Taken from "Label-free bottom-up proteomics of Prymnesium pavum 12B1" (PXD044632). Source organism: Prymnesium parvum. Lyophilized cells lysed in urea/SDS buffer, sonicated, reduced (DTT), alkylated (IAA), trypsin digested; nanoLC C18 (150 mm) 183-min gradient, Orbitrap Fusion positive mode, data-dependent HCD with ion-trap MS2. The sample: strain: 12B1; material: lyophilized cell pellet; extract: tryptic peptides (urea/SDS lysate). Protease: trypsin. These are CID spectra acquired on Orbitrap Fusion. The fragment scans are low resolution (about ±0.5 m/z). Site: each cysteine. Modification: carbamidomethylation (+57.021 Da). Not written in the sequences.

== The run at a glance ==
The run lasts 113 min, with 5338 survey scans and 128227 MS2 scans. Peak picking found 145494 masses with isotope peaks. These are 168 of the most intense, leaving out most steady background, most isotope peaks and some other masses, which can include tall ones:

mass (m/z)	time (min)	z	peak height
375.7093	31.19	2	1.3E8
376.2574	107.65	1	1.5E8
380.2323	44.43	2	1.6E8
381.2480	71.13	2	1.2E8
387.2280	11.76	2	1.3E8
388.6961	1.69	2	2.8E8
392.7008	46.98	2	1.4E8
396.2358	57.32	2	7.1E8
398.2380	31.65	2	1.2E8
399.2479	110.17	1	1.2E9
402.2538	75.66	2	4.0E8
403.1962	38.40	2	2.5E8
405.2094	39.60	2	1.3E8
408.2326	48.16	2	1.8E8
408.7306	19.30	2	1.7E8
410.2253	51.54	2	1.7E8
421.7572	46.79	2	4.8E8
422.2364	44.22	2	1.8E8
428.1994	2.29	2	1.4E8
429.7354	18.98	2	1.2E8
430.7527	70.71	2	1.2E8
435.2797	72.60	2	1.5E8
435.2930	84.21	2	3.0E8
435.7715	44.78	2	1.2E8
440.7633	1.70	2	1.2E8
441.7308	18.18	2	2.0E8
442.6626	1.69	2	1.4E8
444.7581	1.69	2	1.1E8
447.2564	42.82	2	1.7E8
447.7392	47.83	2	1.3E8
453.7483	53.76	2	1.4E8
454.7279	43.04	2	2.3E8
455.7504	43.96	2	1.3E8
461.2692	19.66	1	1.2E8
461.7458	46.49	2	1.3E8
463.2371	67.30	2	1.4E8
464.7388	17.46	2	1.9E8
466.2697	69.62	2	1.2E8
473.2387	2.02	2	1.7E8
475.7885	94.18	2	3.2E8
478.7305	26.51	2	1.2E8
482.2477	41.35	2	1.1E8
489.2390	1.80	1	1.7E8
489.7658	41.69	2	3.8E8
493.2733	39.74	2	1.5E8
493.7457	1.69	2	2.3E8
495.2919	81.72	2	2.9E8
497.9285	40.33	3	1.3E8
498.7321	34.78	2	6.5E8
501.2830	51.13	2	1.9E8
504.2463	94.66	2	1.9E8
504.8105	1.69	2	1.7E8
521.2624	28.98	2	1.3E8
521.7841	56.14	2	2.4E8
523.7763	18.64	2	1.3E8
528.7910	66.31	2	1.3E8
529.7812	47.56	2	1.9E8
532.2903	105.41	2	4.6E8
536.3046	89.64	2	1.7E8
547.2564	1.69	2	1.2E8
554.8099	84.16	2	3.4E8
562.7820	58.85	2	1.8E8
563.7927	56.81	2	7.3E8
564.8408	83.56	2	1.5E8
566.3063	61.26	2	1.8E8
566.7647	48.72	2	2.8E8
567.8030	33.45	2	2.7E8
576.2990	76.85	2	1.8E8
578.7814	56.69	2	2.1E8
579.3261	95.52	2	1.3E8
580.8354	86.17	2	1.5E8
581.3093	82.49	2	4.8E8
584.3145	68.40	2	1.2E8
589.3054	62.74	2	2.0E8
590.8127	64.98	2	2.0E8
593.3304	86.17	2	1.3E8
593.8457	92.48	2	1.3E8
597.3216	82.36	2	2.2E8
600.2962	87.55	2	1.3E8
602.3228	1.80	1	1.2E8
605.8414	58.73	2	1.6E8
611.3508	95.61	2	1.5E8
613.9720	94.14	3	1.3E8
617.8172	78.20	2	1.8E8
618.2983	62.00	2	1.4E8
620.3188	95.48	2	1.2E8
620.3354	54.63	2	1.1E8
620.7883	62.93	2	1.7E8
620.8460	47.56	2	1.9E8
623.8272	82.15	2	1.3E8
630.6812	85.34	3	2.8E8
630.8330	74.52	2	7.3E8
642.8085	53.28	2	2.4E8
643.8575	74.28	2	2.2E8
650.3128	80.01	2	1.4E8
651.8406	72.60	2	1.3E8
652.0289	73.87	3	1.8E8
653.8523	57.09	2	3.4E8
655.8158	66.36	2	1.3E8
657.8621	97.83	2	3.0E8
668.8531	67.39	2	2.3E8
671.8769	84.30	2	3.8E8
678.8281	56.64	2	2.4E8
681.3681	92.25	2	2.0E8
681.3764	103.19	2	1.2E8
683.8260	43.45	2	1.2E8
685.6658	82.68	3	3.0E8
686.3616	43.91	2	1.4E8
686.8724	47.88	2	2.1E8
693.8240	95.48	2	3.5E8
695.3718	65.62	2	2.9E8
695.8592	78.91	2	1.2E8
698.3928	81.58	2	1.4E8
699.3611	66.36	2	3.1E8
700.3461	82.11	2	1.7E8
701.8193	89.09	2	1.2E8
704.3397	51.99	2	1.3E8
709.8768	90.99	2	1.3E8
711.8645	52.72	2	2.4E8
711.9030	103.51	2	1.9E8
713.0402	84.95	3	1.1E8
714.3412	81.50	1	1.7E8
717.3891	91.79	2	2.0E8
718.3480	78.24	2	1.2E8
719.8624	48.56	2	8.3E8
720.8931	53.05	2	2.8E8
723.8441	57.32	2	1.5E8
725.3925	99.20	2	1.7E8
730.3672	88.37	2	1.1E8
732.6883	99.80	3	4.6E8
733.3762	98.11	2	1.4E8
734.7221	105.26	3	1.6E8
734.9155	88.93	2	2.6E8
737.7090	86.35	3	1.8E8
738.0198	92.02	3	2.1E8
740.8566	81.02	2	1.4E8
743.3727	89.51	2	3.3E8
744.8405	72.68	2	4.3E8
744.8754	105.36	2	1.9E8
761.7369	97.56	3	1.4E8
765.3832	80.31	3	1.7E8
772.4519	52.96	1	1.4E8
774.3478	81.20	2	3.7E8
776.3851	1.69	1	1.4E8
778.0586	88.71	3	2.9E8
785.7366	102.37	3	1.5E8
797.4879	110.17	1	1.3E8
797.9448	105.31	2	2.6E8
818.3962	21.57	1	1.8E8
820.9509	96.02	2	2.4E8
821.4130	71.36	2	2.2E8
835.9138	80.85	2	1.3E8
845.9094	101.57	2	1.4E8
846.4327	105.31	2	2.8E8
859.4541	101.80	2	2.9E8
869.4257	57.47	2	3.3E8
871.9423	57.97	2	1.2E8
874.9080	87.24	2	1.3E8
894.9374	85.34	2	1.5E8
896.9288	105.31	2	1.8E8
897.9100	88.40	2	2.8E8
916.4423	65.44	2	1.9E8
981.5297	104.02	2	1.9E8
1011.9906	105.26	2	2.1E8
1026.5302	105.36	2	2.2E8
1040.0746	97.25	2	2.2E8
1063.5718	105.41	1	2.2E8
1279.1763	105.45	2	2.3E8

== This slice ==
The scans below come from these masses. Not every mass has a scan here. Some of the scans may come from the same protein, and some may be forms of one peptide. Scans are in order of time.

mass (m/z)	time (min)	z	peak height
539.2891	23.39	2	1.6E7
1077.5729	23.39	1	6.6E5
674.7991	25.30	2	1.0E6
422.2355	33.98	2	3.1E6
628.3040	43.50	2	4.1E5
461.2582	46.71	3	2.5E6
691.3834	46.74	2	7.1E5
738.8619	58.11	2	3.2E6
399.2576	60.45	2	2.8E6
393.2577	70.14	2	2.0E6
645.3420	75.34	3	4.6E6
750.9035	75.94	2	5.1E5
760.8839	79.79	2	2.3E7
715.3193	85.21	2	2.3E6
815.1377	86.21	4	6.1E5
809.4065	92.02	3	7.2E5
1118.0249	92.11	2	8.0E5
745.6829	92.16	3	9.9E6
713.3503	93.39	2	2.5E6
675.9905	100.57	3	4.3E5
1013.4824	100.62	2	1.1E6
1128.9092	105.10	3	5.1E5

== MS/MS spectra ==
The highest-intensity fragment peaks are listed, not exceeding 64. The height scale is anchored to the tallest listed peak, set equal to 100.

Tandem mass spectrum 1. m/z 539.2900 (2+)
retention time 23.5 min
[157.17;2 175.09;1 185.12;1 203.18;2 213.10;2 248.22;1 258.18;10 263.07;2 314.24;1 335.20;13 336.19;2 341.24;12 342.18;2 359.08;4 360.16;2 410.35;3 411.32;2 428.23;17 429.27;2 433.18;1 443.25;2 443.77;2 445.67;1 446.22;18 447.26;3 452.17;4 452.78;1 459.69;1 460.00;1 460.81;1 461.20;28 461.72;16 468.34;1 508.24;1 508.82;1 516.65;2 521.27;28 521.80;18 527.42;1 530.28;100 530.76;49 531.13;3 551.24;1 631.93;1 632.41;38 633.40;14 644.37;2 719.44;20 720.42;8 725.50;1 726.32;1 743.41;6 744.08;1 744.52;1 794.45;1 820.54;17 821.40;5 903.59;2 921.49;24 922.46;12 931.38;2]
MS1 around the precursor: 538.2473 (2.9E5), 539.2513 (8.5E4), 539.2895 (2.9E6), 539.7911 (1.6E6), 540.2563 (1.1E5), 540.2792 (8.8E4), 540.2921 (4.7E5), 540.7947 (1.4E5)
Possible peptides:
- GVTTSPTVSTK	99%
Ion assignments: b2 (157.17), b3 (258.18), y3 (335.20), b4-H2O (341.24), b4 (359.08), b5-H2O (428.23), b5-H2O+i (429.27), b5 (446.22), b5+i (447.26), y9-H2O^2 (452.17), y9^2 (461.20), precursor-H2O^2 (530.28), y6 (632.41), y6+i (633.40), y7 (719.44), y7+i (720.42), b8 (743.41), y8 (820.54), y8+i (821.40), y9 (921.49), y9+i (922.46), b10 (931.38)

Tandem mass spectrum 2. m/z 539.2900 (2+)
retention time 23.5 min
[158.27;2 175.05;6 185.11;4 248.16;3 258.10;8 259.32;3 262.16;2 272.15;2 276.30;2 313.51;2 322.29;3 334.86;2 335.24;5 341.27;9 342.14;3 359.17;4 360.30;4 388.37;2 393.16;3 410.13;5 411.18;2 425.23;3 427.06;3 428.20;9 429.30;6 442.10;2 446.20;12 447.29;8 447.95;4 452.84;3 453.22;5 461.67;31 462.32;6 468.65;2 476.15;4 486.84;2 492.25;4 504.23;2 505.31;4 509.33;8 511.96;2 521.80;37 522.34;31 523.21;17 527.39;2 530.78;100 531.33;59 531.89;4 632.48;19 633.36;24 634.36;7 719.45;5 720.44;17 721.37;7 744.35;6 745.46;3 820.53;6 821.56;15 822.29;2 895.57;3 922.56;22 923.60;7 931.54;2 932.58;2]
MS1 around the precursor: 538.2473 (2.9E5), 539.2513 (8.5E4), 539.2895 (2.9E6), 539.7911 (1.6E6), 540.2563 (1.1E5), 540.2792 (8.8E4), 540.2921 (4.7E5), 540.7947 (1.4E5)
The same precursor as scan 1 and at about the same time. Shared peaks include scan 1's b4, b5, b10, y3, y6, y7, y8 and y9^2.
Possible peptides:
- GVTTSPTVSTK	99%
Ion assignments: y2 (248.16), b3 (258.10), y3 (335.24), b4-H2O (341.27), b4 (359.17), b5-H2O (428.20), b5 (446.20), y9^2 (461.67), precursor-H2O^2 (530.78), y6 (632.48), y7 (719.45), y8 (820.53), b10 (931.54)

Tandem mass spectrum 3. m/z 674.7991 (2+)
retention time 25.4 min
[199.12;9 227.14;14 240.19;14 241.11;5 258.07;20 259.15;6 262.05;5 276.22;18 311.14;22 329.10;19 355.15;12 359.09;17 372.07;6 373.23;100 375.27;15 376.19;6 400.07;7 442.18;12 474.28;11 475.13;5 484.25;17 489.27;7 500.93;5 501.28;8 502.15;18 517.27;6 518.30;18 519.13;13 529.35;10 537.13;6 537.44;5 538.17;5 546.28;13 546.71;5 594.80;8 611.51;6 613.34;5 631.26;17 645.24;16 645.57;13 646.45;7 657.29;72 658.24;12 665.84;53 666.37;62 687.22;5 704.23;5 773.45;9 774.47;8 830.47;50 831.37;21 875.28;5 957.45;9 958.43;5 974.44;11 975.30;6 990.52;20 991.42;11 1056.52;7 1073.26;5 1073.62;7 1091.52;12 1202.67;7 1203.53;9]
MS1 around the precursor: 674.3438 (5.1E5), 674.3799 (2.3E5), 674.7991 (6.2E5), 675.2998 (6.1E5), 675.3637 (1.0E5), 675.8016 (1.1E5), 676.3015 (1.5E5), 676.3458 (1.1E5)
Possible peptides:
- CPTCGGAGNVVEK	99%
Ion assignments: b2-H2O (240.19), b2 (258.07), y2 (276.22), b3 (359.09), y3 (375.27), y4 (474.28), y4+i (475.13), b4-H2O (501.28), b4-NH3 (502.15), y11^2 (546.28), y12^2 (594.80), y6 (645.24), precursor-H2O^2 (665.84), b7-NH3 (687.22), b7 (704.23), y8 (773.45), y9 (830.47), y9+i (831.37), b9 (875.28), b10-NH3 (957.45), b10-NH3+i (958.43), b10 (974.44), b10+i (975.30), y10 (990.52), y10+i (991.42), b11-NH3 (1056.52), y11 (1091.52)

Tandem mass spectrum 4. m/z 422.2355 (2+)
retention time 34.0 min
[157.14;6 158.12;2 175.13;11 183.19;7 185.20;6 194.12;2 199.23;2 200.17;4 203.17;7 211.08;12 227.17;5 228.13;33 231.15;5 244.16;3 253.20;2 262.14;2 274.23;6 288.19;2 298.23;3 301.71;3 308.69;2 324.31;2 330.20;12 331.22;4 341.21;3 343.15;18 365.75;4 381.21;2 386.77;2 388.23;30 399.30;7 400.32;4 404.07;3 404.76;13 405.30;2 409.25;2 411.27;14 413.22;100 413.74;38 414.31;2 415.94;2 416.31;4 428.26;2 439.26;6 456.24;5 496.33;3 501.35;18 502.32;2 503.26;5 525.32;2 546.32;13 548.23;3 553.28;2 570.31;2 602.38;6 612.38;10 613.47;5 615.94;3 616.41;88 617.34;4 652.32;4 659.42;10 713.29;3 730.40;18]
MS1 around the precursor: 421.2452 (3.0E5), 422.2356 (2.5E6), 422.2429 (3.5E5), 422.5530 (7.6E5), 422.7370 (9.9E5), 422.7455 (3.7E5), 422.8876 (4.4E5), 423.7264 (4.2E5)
Possible peptides:
- LNDLNVR	98%
Ion assignments: y1-H2O (157.14), y1 (175.13), a2 (200.17), b2-NH3 (211.08), b2 (228.13), y2 (274.23), b3 (343.15), y3 (388.23), precursor-H2O^2 (413.22), a4 (428.26), b4-NH3 (439.26), b4 (456.24), y4 (501.35), y4+i (502.32), b5-NH3 (553.28), b5 (570.31), y5 (616.41), y5+i (617.34), b6-NH3 (652.32), y6 (730.40)

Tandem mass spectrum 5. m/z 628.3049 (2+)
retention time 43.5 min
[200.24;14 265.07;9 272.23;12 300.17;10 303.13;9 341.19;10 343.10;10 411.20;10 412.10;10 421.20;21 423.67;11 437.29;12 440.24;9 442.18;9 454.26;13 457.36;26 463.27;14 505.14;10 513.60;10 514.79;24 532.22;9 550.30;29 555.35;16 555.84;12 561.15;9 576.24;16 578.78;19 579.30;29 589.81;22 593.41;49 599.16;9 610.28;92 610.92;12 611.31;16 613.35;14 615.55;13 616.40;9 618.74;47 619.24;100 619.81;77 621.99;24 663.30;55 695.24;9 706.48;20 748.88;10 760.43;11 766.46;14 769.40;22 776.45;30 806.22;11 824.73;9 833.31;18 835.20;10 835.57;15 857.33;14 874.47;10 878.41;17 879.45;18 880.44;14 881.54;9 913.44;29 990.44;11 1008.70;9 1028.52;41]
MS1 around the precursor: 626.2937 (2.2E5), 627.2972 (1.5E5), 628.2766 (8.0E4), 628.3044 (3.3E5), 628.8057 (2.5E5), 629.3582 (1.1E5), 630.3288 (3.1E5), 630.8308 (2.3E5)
Possible peptides:
- NIDHLIECNK	99%
Ion assignments: a2 (200.24), b3 (343.10), y3 (421.20), y7^2 (457.36), b4-NH3 (463.27), y8^2 (514.79), y4-H2O (532.22), y4 (550.30), b5 (593.41), precursor-H2O^2 (619.24), y5 (663.30), b6 (706.48), y6 (776.45), b7 (835.57), y7 (913.44), y8 (1028.52)

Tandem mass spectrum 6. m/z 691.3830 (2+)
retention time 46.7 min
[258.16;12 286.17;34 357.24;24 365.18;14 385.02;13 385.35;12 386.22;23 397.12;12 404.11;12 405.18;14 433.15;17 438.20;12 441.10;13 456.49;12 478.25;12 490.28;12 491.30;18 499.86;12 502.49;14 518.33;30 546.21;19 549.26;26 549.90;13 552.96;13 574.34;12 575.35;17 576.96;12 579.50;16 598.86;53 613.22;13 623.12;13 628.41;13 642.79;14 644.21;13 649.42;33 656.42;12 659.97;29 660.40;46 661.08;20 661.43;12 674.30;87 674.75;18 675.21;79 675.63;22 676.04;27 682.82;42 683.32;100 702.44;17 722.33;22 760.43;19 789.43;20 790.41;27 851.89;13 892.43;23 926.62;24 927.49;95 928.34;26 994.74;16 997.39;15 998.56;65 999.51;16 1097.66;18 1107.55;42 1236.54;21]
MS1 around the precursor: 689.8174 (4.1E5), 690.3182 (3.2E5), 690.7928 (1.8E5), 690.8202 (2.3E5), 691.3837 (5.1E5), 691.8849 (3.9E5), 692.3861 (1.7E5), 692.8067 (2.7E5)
Possible peptides:
- SVVVAHETGLIEK	99%
Ion assignments: a3 or y2-H2O (258.16), b3 (286.17), a4 (357.24), b4 (385.35), b5-H2O (438.20), b6-H2O (575.35), y6 (660.40), precursor-H2O^2 (682.82), precursor-NH3^2 (683.32), b7 (722.33), y7 (789.43), y8 (926.62), y9 (997.39)

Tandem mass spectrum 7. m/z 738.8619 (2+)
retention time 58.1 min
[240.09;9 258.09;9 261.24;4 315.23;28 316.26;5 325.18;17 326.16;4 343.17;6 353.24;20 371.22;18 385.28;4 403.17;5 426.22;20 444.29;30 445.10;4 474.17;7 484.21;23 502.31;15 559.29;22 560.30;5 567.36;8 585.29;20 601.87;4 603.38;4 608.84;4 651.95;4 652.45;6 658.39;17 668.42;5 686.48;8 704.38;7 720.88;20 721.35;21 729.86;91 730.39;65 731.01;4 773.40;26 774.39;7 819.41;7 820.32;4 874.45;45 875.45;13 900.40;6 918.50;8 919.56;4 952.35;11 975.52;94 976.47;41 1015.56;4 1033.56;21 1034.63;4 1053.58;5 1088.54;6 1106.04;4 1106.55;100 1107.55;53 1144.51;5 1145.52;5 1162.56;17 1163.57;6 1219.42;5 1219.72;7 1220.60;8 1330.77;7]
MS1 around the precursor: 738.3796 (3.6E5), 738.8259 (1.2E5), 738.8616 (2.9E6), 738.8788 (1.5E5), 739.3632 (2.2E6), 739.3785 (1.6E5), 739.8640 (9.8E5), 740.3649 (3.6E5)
Possible peptides:
- VGTIMTTDVDEPAK	99%
Ion assignments: b3-H2O (240.09), b3 (258.09), y3 (315.23), a4 (343.17), b4-H2O (353.24), b4 (371.22), y4-H2O (426.22), y4 (444.29), y4+i (445.10), b5-H2O (484.21), b5 (502.31), y5 (559.29), y5+i (560.30), b6-H2O (585.29), b6 (603.38), y6 (658.39), b7-H2O (686.48), b7 (704.38), precursor-H2O^2 (729.86), y7 (773.40), y7+i (774.39), b8 (819.41), b8+i (820.32), y8 (874.45), y8+i (875.45), b9-H2O (900.40), b9 (918.50), b9+i (919.56), y9 (975.52), y9+i (976.47), b10-H2O (1015.56), b10 (1033.56), b10+i (1034.63), y10-H2O (1088.54), y10 (1106.55), y10+i (1107.55), b11-H2O (1144.51), b11-NH3 (1145.52), b11 (1162.56), b11+i (1163.57), y11 (1219.72), b13 (1330.77)

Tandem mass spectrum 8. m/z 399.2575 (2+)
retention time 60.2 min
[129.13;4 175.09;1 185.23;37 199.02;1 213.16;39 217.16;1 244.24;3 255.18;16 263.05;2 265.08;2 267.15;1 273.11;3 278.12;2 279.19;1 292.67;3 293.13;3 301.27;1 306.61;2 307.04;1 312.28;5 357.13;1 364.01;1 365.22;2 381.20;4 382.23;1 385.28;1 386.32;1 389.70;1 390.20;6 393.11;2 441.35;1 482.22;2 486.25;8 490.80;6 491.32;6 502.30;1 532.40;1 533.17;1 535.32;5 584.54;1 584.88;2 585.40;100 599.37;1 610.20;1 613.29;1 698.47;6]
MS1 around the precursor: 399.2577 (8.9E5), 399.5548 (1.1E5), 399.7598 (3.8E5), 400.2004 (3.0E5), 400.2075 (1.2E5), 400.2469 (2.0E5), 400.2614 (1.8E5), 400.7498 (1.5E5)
Possible peptides:
- VLVEIPK	99%
Ion assignments: y1-H2O (129.13), a2 (185.23), b2 (213.16), y2 (244.24), y5^2 (293.13), b3 (312.28), precursor-H2O^2 (390.20), y4 (486.25), y5 (585.40), y6 (698.47)

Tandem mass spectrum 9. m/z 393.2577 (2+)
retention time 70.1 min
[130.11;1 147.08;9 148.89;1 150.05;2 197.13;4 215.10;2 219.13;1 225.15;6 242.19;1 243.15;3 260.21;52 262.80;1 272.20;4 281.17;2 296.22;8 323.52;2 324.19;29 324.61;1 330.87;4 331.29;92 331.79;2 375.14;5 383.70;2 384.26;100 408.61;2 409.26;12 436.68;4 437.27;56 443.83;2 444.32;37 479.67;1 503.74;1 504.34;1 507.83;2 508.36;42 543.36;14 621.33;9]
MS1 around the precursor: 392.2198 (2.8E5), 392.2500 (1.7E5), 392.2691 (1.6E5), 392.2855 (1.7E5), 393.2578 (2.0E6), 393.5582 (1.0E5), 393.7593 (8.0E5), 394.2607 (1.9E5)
Possible peptides:
- ELVLALK	99%
Ion assignments: y1 (147.08), b2-H2O (225.15), y2 (260.21), y5^2 (272.20), b3-H2O (324.19), y3 (331.29), precursor-H2O^2 (384.26), b4-H2O (437.27), y4 (444.32), b5-H2O (508.36), y5 (543.36), b6-H2O (621.33)

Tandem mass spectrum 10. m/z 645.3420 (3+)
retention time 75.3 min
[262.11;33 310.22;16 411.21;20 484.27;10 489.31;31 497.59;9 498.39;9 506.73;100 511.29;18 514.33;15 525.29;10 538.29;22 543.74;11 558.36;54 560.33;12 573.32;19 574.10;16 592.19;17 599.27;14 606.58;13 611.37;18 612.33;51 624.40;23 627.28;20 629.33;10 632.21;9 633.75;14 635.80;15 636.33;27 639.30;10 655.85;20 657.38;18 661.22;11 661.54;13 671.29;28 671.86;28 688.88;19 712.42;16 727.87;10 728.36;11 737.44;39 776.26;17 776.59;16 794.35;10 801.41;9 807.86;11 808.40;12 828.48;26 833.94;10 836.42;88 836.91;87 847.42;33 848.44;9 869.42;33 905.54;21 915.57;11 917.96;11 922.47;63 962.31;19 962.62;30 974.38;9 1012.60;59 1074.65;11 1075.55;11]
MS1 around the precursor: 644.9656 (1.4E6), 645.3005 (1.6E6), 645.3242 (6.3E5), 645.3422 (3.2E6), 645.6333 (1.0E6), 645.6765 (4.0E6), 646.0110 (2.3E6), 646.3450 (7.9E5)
Possible peptides:
- VPANEIIGQPSGNVFVHR	99%
Ion assignments: y3 (411.21), y9^2 (506.73), b5 (511.29), y4 (558.36), y11^2 (599.27), y17^3 (612.33), b6 (624.40), y12^2 (655.85), y5 (657.38), b14^2 (688.88), y13^2 (712.42), b7 (737.44), y7 (828.48), y15^2 (833.94), y16^2 (869.42), y8 (915.57), y17^2 (917.96), b9 (922.47), y9 (1012.60)

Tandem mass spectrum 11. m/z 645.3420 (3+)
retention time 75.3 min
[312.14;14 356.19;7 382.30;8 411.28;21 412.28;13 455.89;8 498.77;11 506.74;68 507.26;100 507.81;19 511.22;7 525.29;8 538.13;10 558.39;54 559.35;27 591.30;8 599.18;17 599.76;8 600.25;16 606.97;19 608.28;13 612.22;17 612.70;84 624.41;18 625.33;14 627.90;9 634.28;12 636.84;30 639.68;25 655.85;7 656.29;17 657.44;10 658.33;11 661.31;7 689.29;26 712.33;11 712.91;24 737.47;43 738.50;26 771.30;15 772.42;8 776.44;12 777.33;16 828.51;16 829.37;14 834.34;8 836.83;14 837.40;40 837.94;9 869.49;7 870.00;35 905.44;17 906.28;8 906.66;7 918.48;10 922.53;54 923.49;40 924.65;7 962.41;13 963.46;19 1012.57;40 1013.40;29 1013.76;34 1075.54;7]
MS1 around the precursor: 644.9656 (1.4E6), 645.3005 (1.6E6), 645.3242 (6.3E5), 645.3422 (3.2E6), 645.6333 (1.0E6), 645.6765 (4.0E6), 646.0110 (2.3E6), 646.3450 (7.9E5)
Same precursor as scan 10 and at about the same time. The peaks in common include scan 10's y4, y5, y7, y9, y12^2, y13^2, y16^2 and y17^3.
Possible peptides:
- VPANEIIGQPSGNVFVHR	99%
Ion assignments: y2 (312.14), b4 (382.30), y3 (411.28), y9^2 (507.26), b5 (511.22), y4 (558.39), y4+i (559.35), y17^3 (612.70), b6 (624.41), y12^2 (655.85), y5 (657.44), y13^2 (712.33), b7 (737.47), b7+i (738.50), b8-H2O (776.44), y7 (828.51), y16^2 (869.49), b9 (922.53), b9+i (923.49), y9 (1012.57), y9+i (1013.40)

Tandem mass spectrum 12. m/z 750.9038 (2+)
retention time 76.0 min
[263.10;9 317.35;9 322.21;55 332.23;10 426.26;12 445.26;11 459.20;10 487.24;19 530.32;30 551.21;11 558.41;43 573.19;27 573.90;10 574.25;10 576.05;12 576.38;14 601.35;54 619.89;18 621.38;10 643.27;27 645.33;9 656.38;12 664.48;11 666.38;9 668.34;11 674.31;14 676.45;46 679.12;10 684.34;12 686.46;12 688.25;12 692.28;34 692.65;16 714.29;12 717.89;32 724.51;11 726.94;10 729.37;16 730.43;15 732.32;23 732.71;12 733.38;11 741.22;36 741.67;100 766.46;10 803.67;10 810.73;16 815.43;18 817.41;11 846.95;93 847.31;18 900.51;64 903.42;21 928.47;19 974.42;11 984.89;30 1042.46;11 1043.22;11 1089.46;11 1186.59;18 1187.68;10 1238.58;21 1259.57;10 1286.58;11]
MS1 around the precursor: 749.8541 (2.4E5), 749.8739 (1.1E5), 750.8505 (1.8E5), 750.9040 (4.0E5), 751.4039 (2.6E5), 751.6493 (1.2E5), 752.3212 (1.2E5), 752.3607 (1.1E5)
Possible peptides:
- KIQSQVSEPQIIM	99%
Ion assignments: y2 (263.10), y4-NH3 (487.24), y5 (601.35), b6-H2O (666.38), b12^2 (676.45), b6 (684.34), precursor-H2O^2 (741.67), y7 (817.41), b8 (900.51), b11 (1238.58), y11 (1259.57)

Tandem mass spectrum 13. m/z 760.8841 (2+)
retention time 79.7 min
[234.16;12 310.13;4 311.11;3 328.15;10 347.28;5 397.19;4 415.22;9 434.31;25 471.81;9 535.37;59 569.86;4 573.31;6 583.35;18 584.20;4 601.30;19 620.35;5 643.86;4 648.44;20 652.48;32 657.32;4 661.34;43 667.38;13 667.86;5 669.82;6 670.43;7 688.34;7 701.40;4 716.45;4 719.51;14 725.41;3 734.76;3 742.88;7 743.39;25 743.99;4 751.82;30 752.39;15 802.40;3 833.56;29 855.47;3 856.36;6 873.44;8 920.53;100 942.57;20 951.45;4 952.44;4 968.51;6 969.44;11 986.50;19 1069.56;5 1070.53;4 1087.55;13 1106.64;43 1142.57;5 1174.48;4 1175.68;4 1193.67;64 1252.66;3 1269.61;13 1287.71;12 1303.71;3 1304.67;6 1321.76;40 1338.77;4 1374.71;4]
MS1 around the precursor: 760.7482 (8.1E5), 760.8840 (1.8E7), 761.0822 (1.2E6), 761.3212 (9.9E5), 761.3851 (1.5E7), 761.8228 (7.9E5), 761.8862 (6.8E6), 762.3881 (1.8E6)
Possible peptides:
- AQQSWSNAITSISK	99%
Ion assignments: y2 (234.16), b3-H2O (310.13), b3 (328.15), y3 (347.28), b4-H2O (397.19), b4 (415.22), y4 (434.31), y5 (535.37), a5 (573.31), b5-H2O (583.35), b5 (601.30), y6 (648.44), y12-H2O^2 (652.48), y12^2 (661.34), b6-H2O (670.43), b6 (688.34), y7-H2O (701.40), y13-H2O^2 (716.45), y7 (719.51), y13^2 (725.41), precursor-H2O^2 (751.82), b7 (802.40), y8 (833.56), b8-H2O (855.47), b8-NH3 (856.36), b8 (873.44), y9 (920.53), b9-H2O (968.51), b9-NH3 (969.44), b9 (986.50), b10-H2O (1069.56), b10 (1087.55), y10 (1106.64), b11 (1174.48), y11-H2O (1175.68), y11 (1193.67), b12-H2O (1269.61), b12 (1287.71), y12-H2O (1303.71), y12-NH3 (1304.67), y12 (1321.76), b13 (1374.71)

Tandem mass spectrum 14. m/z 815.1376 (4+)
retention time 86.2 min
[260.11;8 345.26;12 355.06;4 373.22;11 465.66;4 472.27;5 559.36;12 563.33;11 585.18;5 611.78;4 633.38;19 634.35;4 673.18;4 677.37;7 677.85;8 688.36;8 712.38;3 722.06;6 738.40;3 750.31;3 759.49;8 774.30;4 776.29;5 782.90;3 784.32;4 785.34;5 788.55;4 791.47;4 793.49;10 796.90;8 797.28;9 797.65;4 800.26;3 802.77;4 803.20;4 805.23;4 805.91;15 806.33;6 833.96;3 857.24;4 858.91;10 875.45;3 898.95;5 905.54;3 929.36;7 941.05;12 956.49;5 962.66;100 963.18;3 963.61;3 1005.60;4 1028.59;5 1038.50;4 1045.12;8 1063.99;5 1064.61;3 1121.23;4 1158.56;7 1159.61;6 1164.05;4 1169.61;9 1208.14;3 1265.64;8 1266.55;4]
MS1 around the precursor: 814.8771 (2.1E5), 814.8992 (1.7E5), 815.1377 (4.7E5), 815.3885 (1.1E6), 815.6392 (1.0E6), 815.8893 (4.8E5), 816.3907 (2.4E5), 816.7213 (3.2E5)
Possible peptides:
- GSDLPDGSAIDSLHAGCAGHAVPELAAESPVTR	90%
Ion assignments: b3 (260.11), b4 (373.22), y4 (472.27), y5 (559.36), b6 (585.18), y6 (688.36), y7 (759.49), y16^2 (803.20), y29^3 (962.66), b22^2 (1045.12), y11 (1169.61)

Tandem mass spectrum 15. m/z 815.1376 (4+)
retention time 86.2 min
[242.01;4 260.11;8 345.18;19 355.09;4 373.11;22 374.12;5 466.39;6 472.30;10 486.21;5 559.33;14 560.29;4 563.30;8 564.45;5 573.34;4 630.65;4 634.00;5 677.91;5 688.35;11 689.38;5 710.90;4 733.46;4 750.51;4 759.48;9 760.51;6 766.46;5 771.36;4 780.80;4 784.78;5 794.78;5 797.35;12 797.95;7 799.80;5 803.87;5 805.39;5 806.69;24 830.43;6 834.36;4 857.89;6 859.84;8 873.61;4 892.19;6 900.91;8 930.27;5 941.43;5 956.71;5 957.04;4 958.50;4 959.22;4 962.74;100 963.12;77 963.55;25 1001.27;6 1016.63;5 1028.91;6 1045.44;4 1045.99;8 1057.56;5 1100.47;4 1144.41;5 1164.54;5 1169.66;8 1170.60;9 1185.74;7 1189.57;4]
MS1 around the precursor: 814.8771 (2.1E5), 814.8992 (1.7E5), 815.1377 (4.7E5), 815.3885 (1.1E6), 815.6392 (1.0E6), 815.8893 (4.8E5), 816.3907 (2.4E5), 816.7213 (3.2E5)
Same precursor as scan 14 and at about the same time. The peaks in common include scan 14's b3, b4, y4, y5, y6, y7, y11 and y29^3.
Possible peptides:
- GSDLPDGSAIDSLHAGCAGHAVPELAAESPVTR	90%
Ion assignments: b3 (260.11), a4 or y6^2 (345.18), b4 (373.11), b4+i (374.12), y4 (472.30), y5 (559.33), y5+i (560.29), y6 (688.35), y6+i (689.38), y7 (759.48), y8 (830.43), y29^3 (962.74), y11 (1169.66)

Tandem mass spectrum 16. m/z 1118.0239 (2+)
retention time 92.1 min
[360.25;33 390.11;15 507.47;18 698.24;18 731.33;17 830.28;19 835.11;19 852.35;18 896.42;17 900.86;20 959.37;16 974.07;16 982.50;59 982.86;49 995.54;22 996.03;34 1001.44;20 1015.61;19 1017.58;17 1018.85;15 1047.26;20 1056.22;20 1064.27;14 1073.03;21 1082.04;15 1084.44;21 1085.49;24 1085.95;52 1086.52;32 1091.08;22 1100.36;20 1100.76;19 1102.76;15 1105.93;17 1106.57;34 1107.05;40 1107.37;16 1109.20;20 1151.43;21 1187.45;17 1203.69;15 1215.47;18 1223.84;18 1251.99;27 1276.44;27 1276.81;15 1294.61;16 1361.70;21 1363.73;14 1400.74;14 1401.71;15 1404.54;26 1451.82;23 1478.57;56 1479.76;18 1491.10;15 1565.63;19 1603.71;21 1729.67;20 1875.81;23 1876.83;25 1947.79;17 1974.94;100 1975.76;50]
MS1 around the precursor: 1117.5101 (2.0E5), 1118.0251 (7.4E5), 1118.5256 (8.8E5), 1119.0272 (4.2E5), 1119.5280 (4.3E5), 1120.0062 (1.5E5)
Possible peptides:
- AAEYPFRPTGGEAMSYFVGGK	99%
Ion assignments: y4 (360.25), y5 (507.47), y16^2 (852.35), y17^2 (900.86), y9 (959.37), y18^2 (982.50), b9-H2O (1015.61), y19^2 (1047.26), precursor-H2O^2 (1109.20), b12 (1276.44), y14 (1400.74), y14+i (1401.71), b14 (1478.57), b14+i (1479.76), b15 (1565.63), b17 (1875.81), b17+i (1876.83), b18 (1974.94), b18+i (1975.76)

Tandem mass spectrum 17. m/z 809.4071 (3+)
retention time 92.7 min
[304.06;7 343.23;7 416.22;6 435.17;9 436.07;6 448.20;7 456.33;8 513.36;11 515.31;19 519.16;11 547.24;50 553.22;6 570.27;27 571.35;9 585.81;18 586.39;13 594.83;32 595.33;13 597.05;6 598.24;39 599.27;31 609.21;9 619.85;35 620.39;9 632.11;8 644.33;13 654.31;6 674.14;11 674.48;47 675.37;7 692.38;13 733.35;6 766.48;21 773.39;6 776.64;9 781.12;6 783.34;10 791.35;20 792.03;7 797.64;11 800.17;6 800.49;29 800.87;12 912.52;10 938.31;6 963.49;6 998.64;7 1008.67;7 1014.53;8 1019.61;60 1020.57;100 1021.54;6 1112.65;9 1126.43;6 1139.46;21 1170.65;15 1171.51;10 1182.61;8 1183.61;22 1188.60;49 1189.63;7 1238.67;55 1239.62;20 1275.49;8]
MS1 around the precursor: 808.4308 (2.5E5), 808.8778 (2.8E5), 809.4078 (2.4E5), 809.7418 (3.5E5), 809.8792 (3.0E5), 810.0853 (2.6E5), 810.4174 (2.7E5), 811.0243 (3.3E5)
Possible peptides:
- VPTVDGDVELNVPMGTQPSTTIR	60%
Ion assignments: b10^2 (513.36), b11^2 (570.27), y11-H2O^2 (585.81), y11^2 (594.83), b12^2 (619.85), y12^2 (644.33), y6 (674.48), y6+i (675.37), y13-H2O^2 (692.38), b8 (783.34), b9 (912.52), b20^2 (1019.61), b11 (1139.46), y11-H2O (1170.65), y11-H2O+i (1171.51), y11 (1188.60), y11+i (1189.63), b12 (1238.67), b12+i (1239.62)

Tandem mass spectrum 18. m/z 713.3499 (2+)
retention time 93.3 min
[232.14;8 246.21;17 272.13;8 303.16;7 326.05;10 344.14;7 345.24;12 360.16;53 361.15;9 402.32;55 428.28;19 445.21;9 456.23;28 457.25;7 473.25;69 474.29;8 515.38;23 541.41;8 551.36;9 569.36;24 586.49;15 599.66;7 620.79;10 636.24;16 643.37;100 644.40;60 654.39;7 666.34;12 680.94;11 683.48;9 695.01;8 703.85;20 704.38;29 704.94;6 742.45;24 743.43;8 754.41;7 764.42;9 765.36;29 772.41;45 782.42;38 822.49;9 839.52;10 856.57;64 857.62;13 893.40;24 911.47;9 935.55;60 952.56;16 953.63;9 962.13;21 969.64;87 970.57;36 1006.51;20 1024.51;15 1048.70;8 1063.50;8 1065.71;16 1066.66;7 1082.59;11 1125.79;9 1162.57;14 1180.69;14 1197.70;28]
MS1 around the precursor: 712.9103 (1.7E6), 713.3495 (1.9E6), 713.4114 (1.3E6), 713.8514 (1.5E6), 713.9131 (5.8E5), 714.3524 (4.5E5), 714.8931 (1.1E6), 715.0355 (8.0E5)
Possible peptides:
- EVDFYQELGVAR	99%
Ion assignments: y2 (246.21), b3 (344.14), y3 (345.24), y4 (402.32), b4-H2O (473.25), b4-H2O+i (474.29), y5 (515.38), y10^2 (599.66), b5-H2O (636.24), y6 (644.40), b5 (654.39), precursor-H2O^2 (704.38), b6-H2O (764.42), b6-NH3 (765.36), y7 (772.41), b6 (782.42), b7-H2O (893.40), b7 (911.47), y8 (935.55), b8-H2O (1006.51), b8 (1024.51), b9-H2O (1063.50), y9 (1082.59), b10-H2O (1162.57), b10 (1180.69), y10 (1197.70)

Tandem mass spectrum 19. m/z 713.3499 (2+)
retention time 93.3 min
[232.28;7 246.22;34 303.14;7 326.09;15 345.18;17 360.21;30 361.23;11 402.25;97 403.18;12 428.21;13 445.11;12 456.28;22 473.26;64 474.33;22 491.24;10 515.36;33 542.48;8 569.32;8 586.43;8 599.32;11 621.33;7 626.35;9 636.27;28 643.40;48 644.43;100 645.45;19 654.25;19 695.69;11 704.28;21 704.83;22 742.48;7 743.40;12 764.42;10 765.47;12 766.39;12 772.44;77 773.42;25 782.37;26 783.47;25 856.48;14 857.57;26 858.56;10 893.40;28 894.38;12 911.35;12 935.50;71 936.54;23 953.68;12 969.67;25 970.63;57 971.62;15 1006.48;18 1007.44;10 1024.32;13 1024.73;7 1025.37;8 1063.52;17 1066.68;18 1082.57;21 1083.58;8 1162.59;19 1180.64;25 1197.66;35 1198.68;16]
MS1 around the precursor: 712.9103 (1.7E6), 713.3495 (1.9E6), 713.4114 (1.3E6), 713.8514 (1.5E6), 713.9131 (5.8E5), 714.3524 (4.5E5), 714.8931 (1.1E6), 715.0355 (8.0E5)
The same precursor as scan 18 and at about the same time. Recurring here: that scan's y4, y5, y6, y7, y8, y9, y10 and y10^2.
Possible peptides:
- EVDFYQELGVAR	99%
Ion assignments: y2 (246.22), b3-H2O (326.09), y3 (345.18), y4 (402.25), y4+i (403.18), b4-H2O (473.26), b4-H2O+i (474.33), b4 (491.24), y5 (515.36), y10^2 (599.32), a5 or y6-H2O (626.35), b5-H2O (636.27), y6 (644.43), y6+i (645.45), b5 (654.25), precursor-H2O^2 (704.28), b6-H2O (764.42), y7 (772.44), y7+i (773.42), b6 (782.37), b7-H2O (893.40), b7 (911.35), y8 (935.50), y8+i (936.54), b8-H2O (1006.48), b9-H2O (1063.52), y9 (1082.57), y9+i (1083.58), b10-H2O (1162.59), b10 or y10-NH3 (1180.64), y10 (1197.66), y10+i (1198.68)

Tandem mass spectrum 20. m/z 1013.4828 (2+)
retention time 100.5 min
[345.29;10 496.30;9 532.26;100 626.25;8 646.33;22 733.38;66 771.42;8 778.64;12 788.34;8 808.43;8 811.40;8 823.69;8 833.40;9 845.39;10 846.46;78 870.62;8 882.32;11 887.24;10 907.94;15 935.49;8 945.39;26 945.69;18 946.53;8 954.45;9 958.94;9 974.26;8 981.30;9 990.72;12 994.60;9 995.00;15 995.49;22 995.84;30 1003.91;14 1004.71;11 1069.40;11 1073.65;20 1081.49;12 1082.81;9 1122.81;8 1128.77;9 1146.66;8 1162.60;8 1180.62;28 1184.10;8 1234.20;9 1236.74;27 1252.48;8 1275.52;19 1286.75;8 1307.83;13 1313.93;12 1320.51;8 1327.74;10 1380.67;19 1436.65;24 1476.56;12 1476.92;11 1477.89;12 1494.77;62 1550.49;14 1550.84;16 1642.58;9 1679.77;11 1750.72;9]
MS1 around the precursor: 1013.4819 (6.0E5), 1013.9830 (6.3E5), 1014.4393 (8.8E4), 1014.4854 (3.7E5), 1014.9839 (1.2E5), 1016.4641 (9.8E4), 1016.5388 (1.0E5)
Possible peptides:
- FQSINEAYQVLSNPEMR	99%
Ion assignments: b3-H2O (345.29), y4 (532.26), y5 (646.33), y6 (733.38), y7 (846.46), b8-H2O (935.49), y8 (945.39), y9 (1073.65), b9 (1081.49), b10-H2O (1162.60), b10 (1180.62), y10 (1236.74), y11 (1307.83), b12 (1380.67), y12 (1436.65), b13-NH3 (1477.89), b13 (1494.77), y13 (1550.84), y15 (1750.72)

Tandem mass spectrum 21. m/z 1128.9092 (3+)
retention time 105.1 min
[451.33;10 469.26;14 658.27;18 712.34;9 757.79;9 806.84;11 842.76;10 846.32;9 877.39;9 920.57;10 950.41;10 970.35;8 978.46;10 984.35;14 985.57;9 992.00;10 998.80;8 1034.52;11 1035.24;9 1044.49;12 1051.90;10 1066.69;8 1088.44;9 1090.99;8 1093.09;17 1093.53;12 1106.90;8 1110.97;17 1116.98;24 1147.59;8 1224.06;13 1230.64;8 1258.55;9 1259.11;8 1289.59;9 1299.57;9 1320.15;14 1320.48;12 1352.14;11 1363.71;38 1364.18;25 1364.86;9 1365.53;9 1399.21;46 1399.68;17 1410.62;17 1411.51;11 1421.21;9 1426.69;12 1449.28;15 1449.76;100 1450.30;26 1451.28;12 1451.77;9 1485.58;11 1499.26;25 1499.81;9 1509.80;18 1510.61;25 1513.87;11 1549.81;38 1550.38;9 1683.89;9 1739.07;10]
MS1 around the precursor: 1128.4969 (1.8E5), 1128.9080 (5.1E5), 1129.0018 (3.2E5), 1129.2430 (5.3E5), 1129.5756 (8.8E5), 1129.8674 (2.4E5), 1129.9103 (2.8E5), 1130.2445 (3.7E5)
Possible peptides:
- SAGATVTASDDEVIVEGVVAPTPGSEITKEDVLK	90%
Ion assignments: b6-H2O (469.26), y18^2 (920.57), y20^2 (1034.52), y21^2 (1090.99), a14 (1289.59), b14-H2O (1299.57), y25^2 (1320.15), y26^2 (1363.71), y27^2 (1399.21), y28^2 (1449.76), y29^2 (1499.26), y14 or b31^2 (1513.87), y30^2 (1549.81), y16 (1683.89)

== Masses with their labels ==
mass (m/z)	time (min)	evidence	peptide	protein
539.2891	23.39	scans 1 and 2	GVTTSPTVSTK	Uncharacterized protein (A0AB34JP17)
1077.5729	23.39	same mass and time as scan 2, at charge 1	GVTTSPTVSTK	Uncharacterized protein (A0AB34JP17)
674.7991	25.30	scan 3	CPTCGGAGNVVEK	Uncharacterized protein (A0AB34IBE3)
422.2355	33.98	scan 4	LNDLNVR	Uncharacterized protein (A0AB34IBE3)
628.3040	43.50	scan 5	NIDHLIECNK	Carbonic anhydrase (A0AB34JPN4)
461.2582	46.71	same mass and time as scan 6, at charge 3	SVVVAHETGLIEK	mannose-1-phosphate guanylyltransferase (A0AB34JHQ4)
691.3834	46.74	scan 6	SVVVAHETGLIEK	mannose-1-phosphate guanylyltransferase (A0AB34JHQ4)
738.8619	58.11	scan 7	VGTIMTTDVDEPAK	mannose-1-phosphate guanylyltransferase (A0AB34JHQ4)
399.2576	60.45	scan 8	VLVEIPK	Uncharacterized protein (A0AB34IBE3)
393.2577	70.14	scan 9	ELVLALK	Uncharacterized protein (A0AB34IBE3)
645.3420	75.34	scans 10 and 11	VPANEIIGQPSGNVFVHR	Carbonic anhydrase (A0AB34JPN4)
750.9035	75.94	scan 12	KIQSQVSEPQIIM	mannose-1-phosphate guanylyltransferase (A0AB34JHQ4)
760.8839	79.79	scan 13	AQQSWSNAITSISK	Uncharacterized protein (A0AB34JP17)
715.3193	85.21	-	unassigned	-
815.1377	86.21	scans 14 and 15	GSDLPDGSAIDSLHAGCAGHAVPELAAESPVTR	Carbonic anhydrase (A0AB34JPN4)
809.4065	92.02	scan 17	VPTVDGDVELNVPMGTQPSTTIR (uncertain)	Uncharacterized protein (A0AB34IBE3), if the peptide is right
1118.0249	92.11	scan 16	AAEYPFRPTGGEAMSYFVGGK	Uncharacterized protein (A0AB34JP17)
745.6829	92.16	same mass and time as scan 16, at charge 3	AAEYPFRPTGGEAMSYFVGGK	Uncharacterized protein (A0AB34JP17)
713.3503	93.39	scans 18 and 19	EVDFYQELGVAR	Uncharacterized protein (A0AB34IBE3)
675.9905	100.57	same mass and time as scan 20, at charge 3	FQSINEAYQVLSNPEMR	Uncharacterized protein (A0AB34IBE3)
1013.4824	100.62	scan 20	FQSINEAYQVLSNPEMR	Uncharacterized protein (A0AB34IBE3)
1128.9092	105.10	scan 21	SAGATVTASDDEVIVEGVVAPTPGSEITKEDVLK	Uncharacterized protein (A0AB34JP17)

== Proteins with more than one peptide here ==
- Scans 1, 2, 13, 16 and 21: 4 peptides of Uncharacterized protein (AB1Y20_018236, A0AB34JP17). These scans cover residues 64-74, 96-143 and 340-360 of its 454 residues.
- Scans 3, 4, 8, 9, 18, 19 and 20: 6 peptides of Uncharacterized protein (AB1Y20_017101, A0AB34IBE3). These scans cover residues 62-73, 105-121, 247-259, 377-383, 390-396 and 404-410 of its 414 residues. Scan 17 may belong here too.
- Scans 5, 10, 11, 14 and 15: 3 peptides of Carbonic anhydrase (AB1Y20_018854, A0AB34JPN4). These scans cover residues 26-68 and 99-116 of its 277 residues.
- Scans 6, 7 and 12: 3 peptides of mannose-1-phosphate guanylyltransferase (AB1Y20_022361, A0AB34JHQ4). These scans cover residues 128-141, 145-157 and 348-360 of its 360 residues.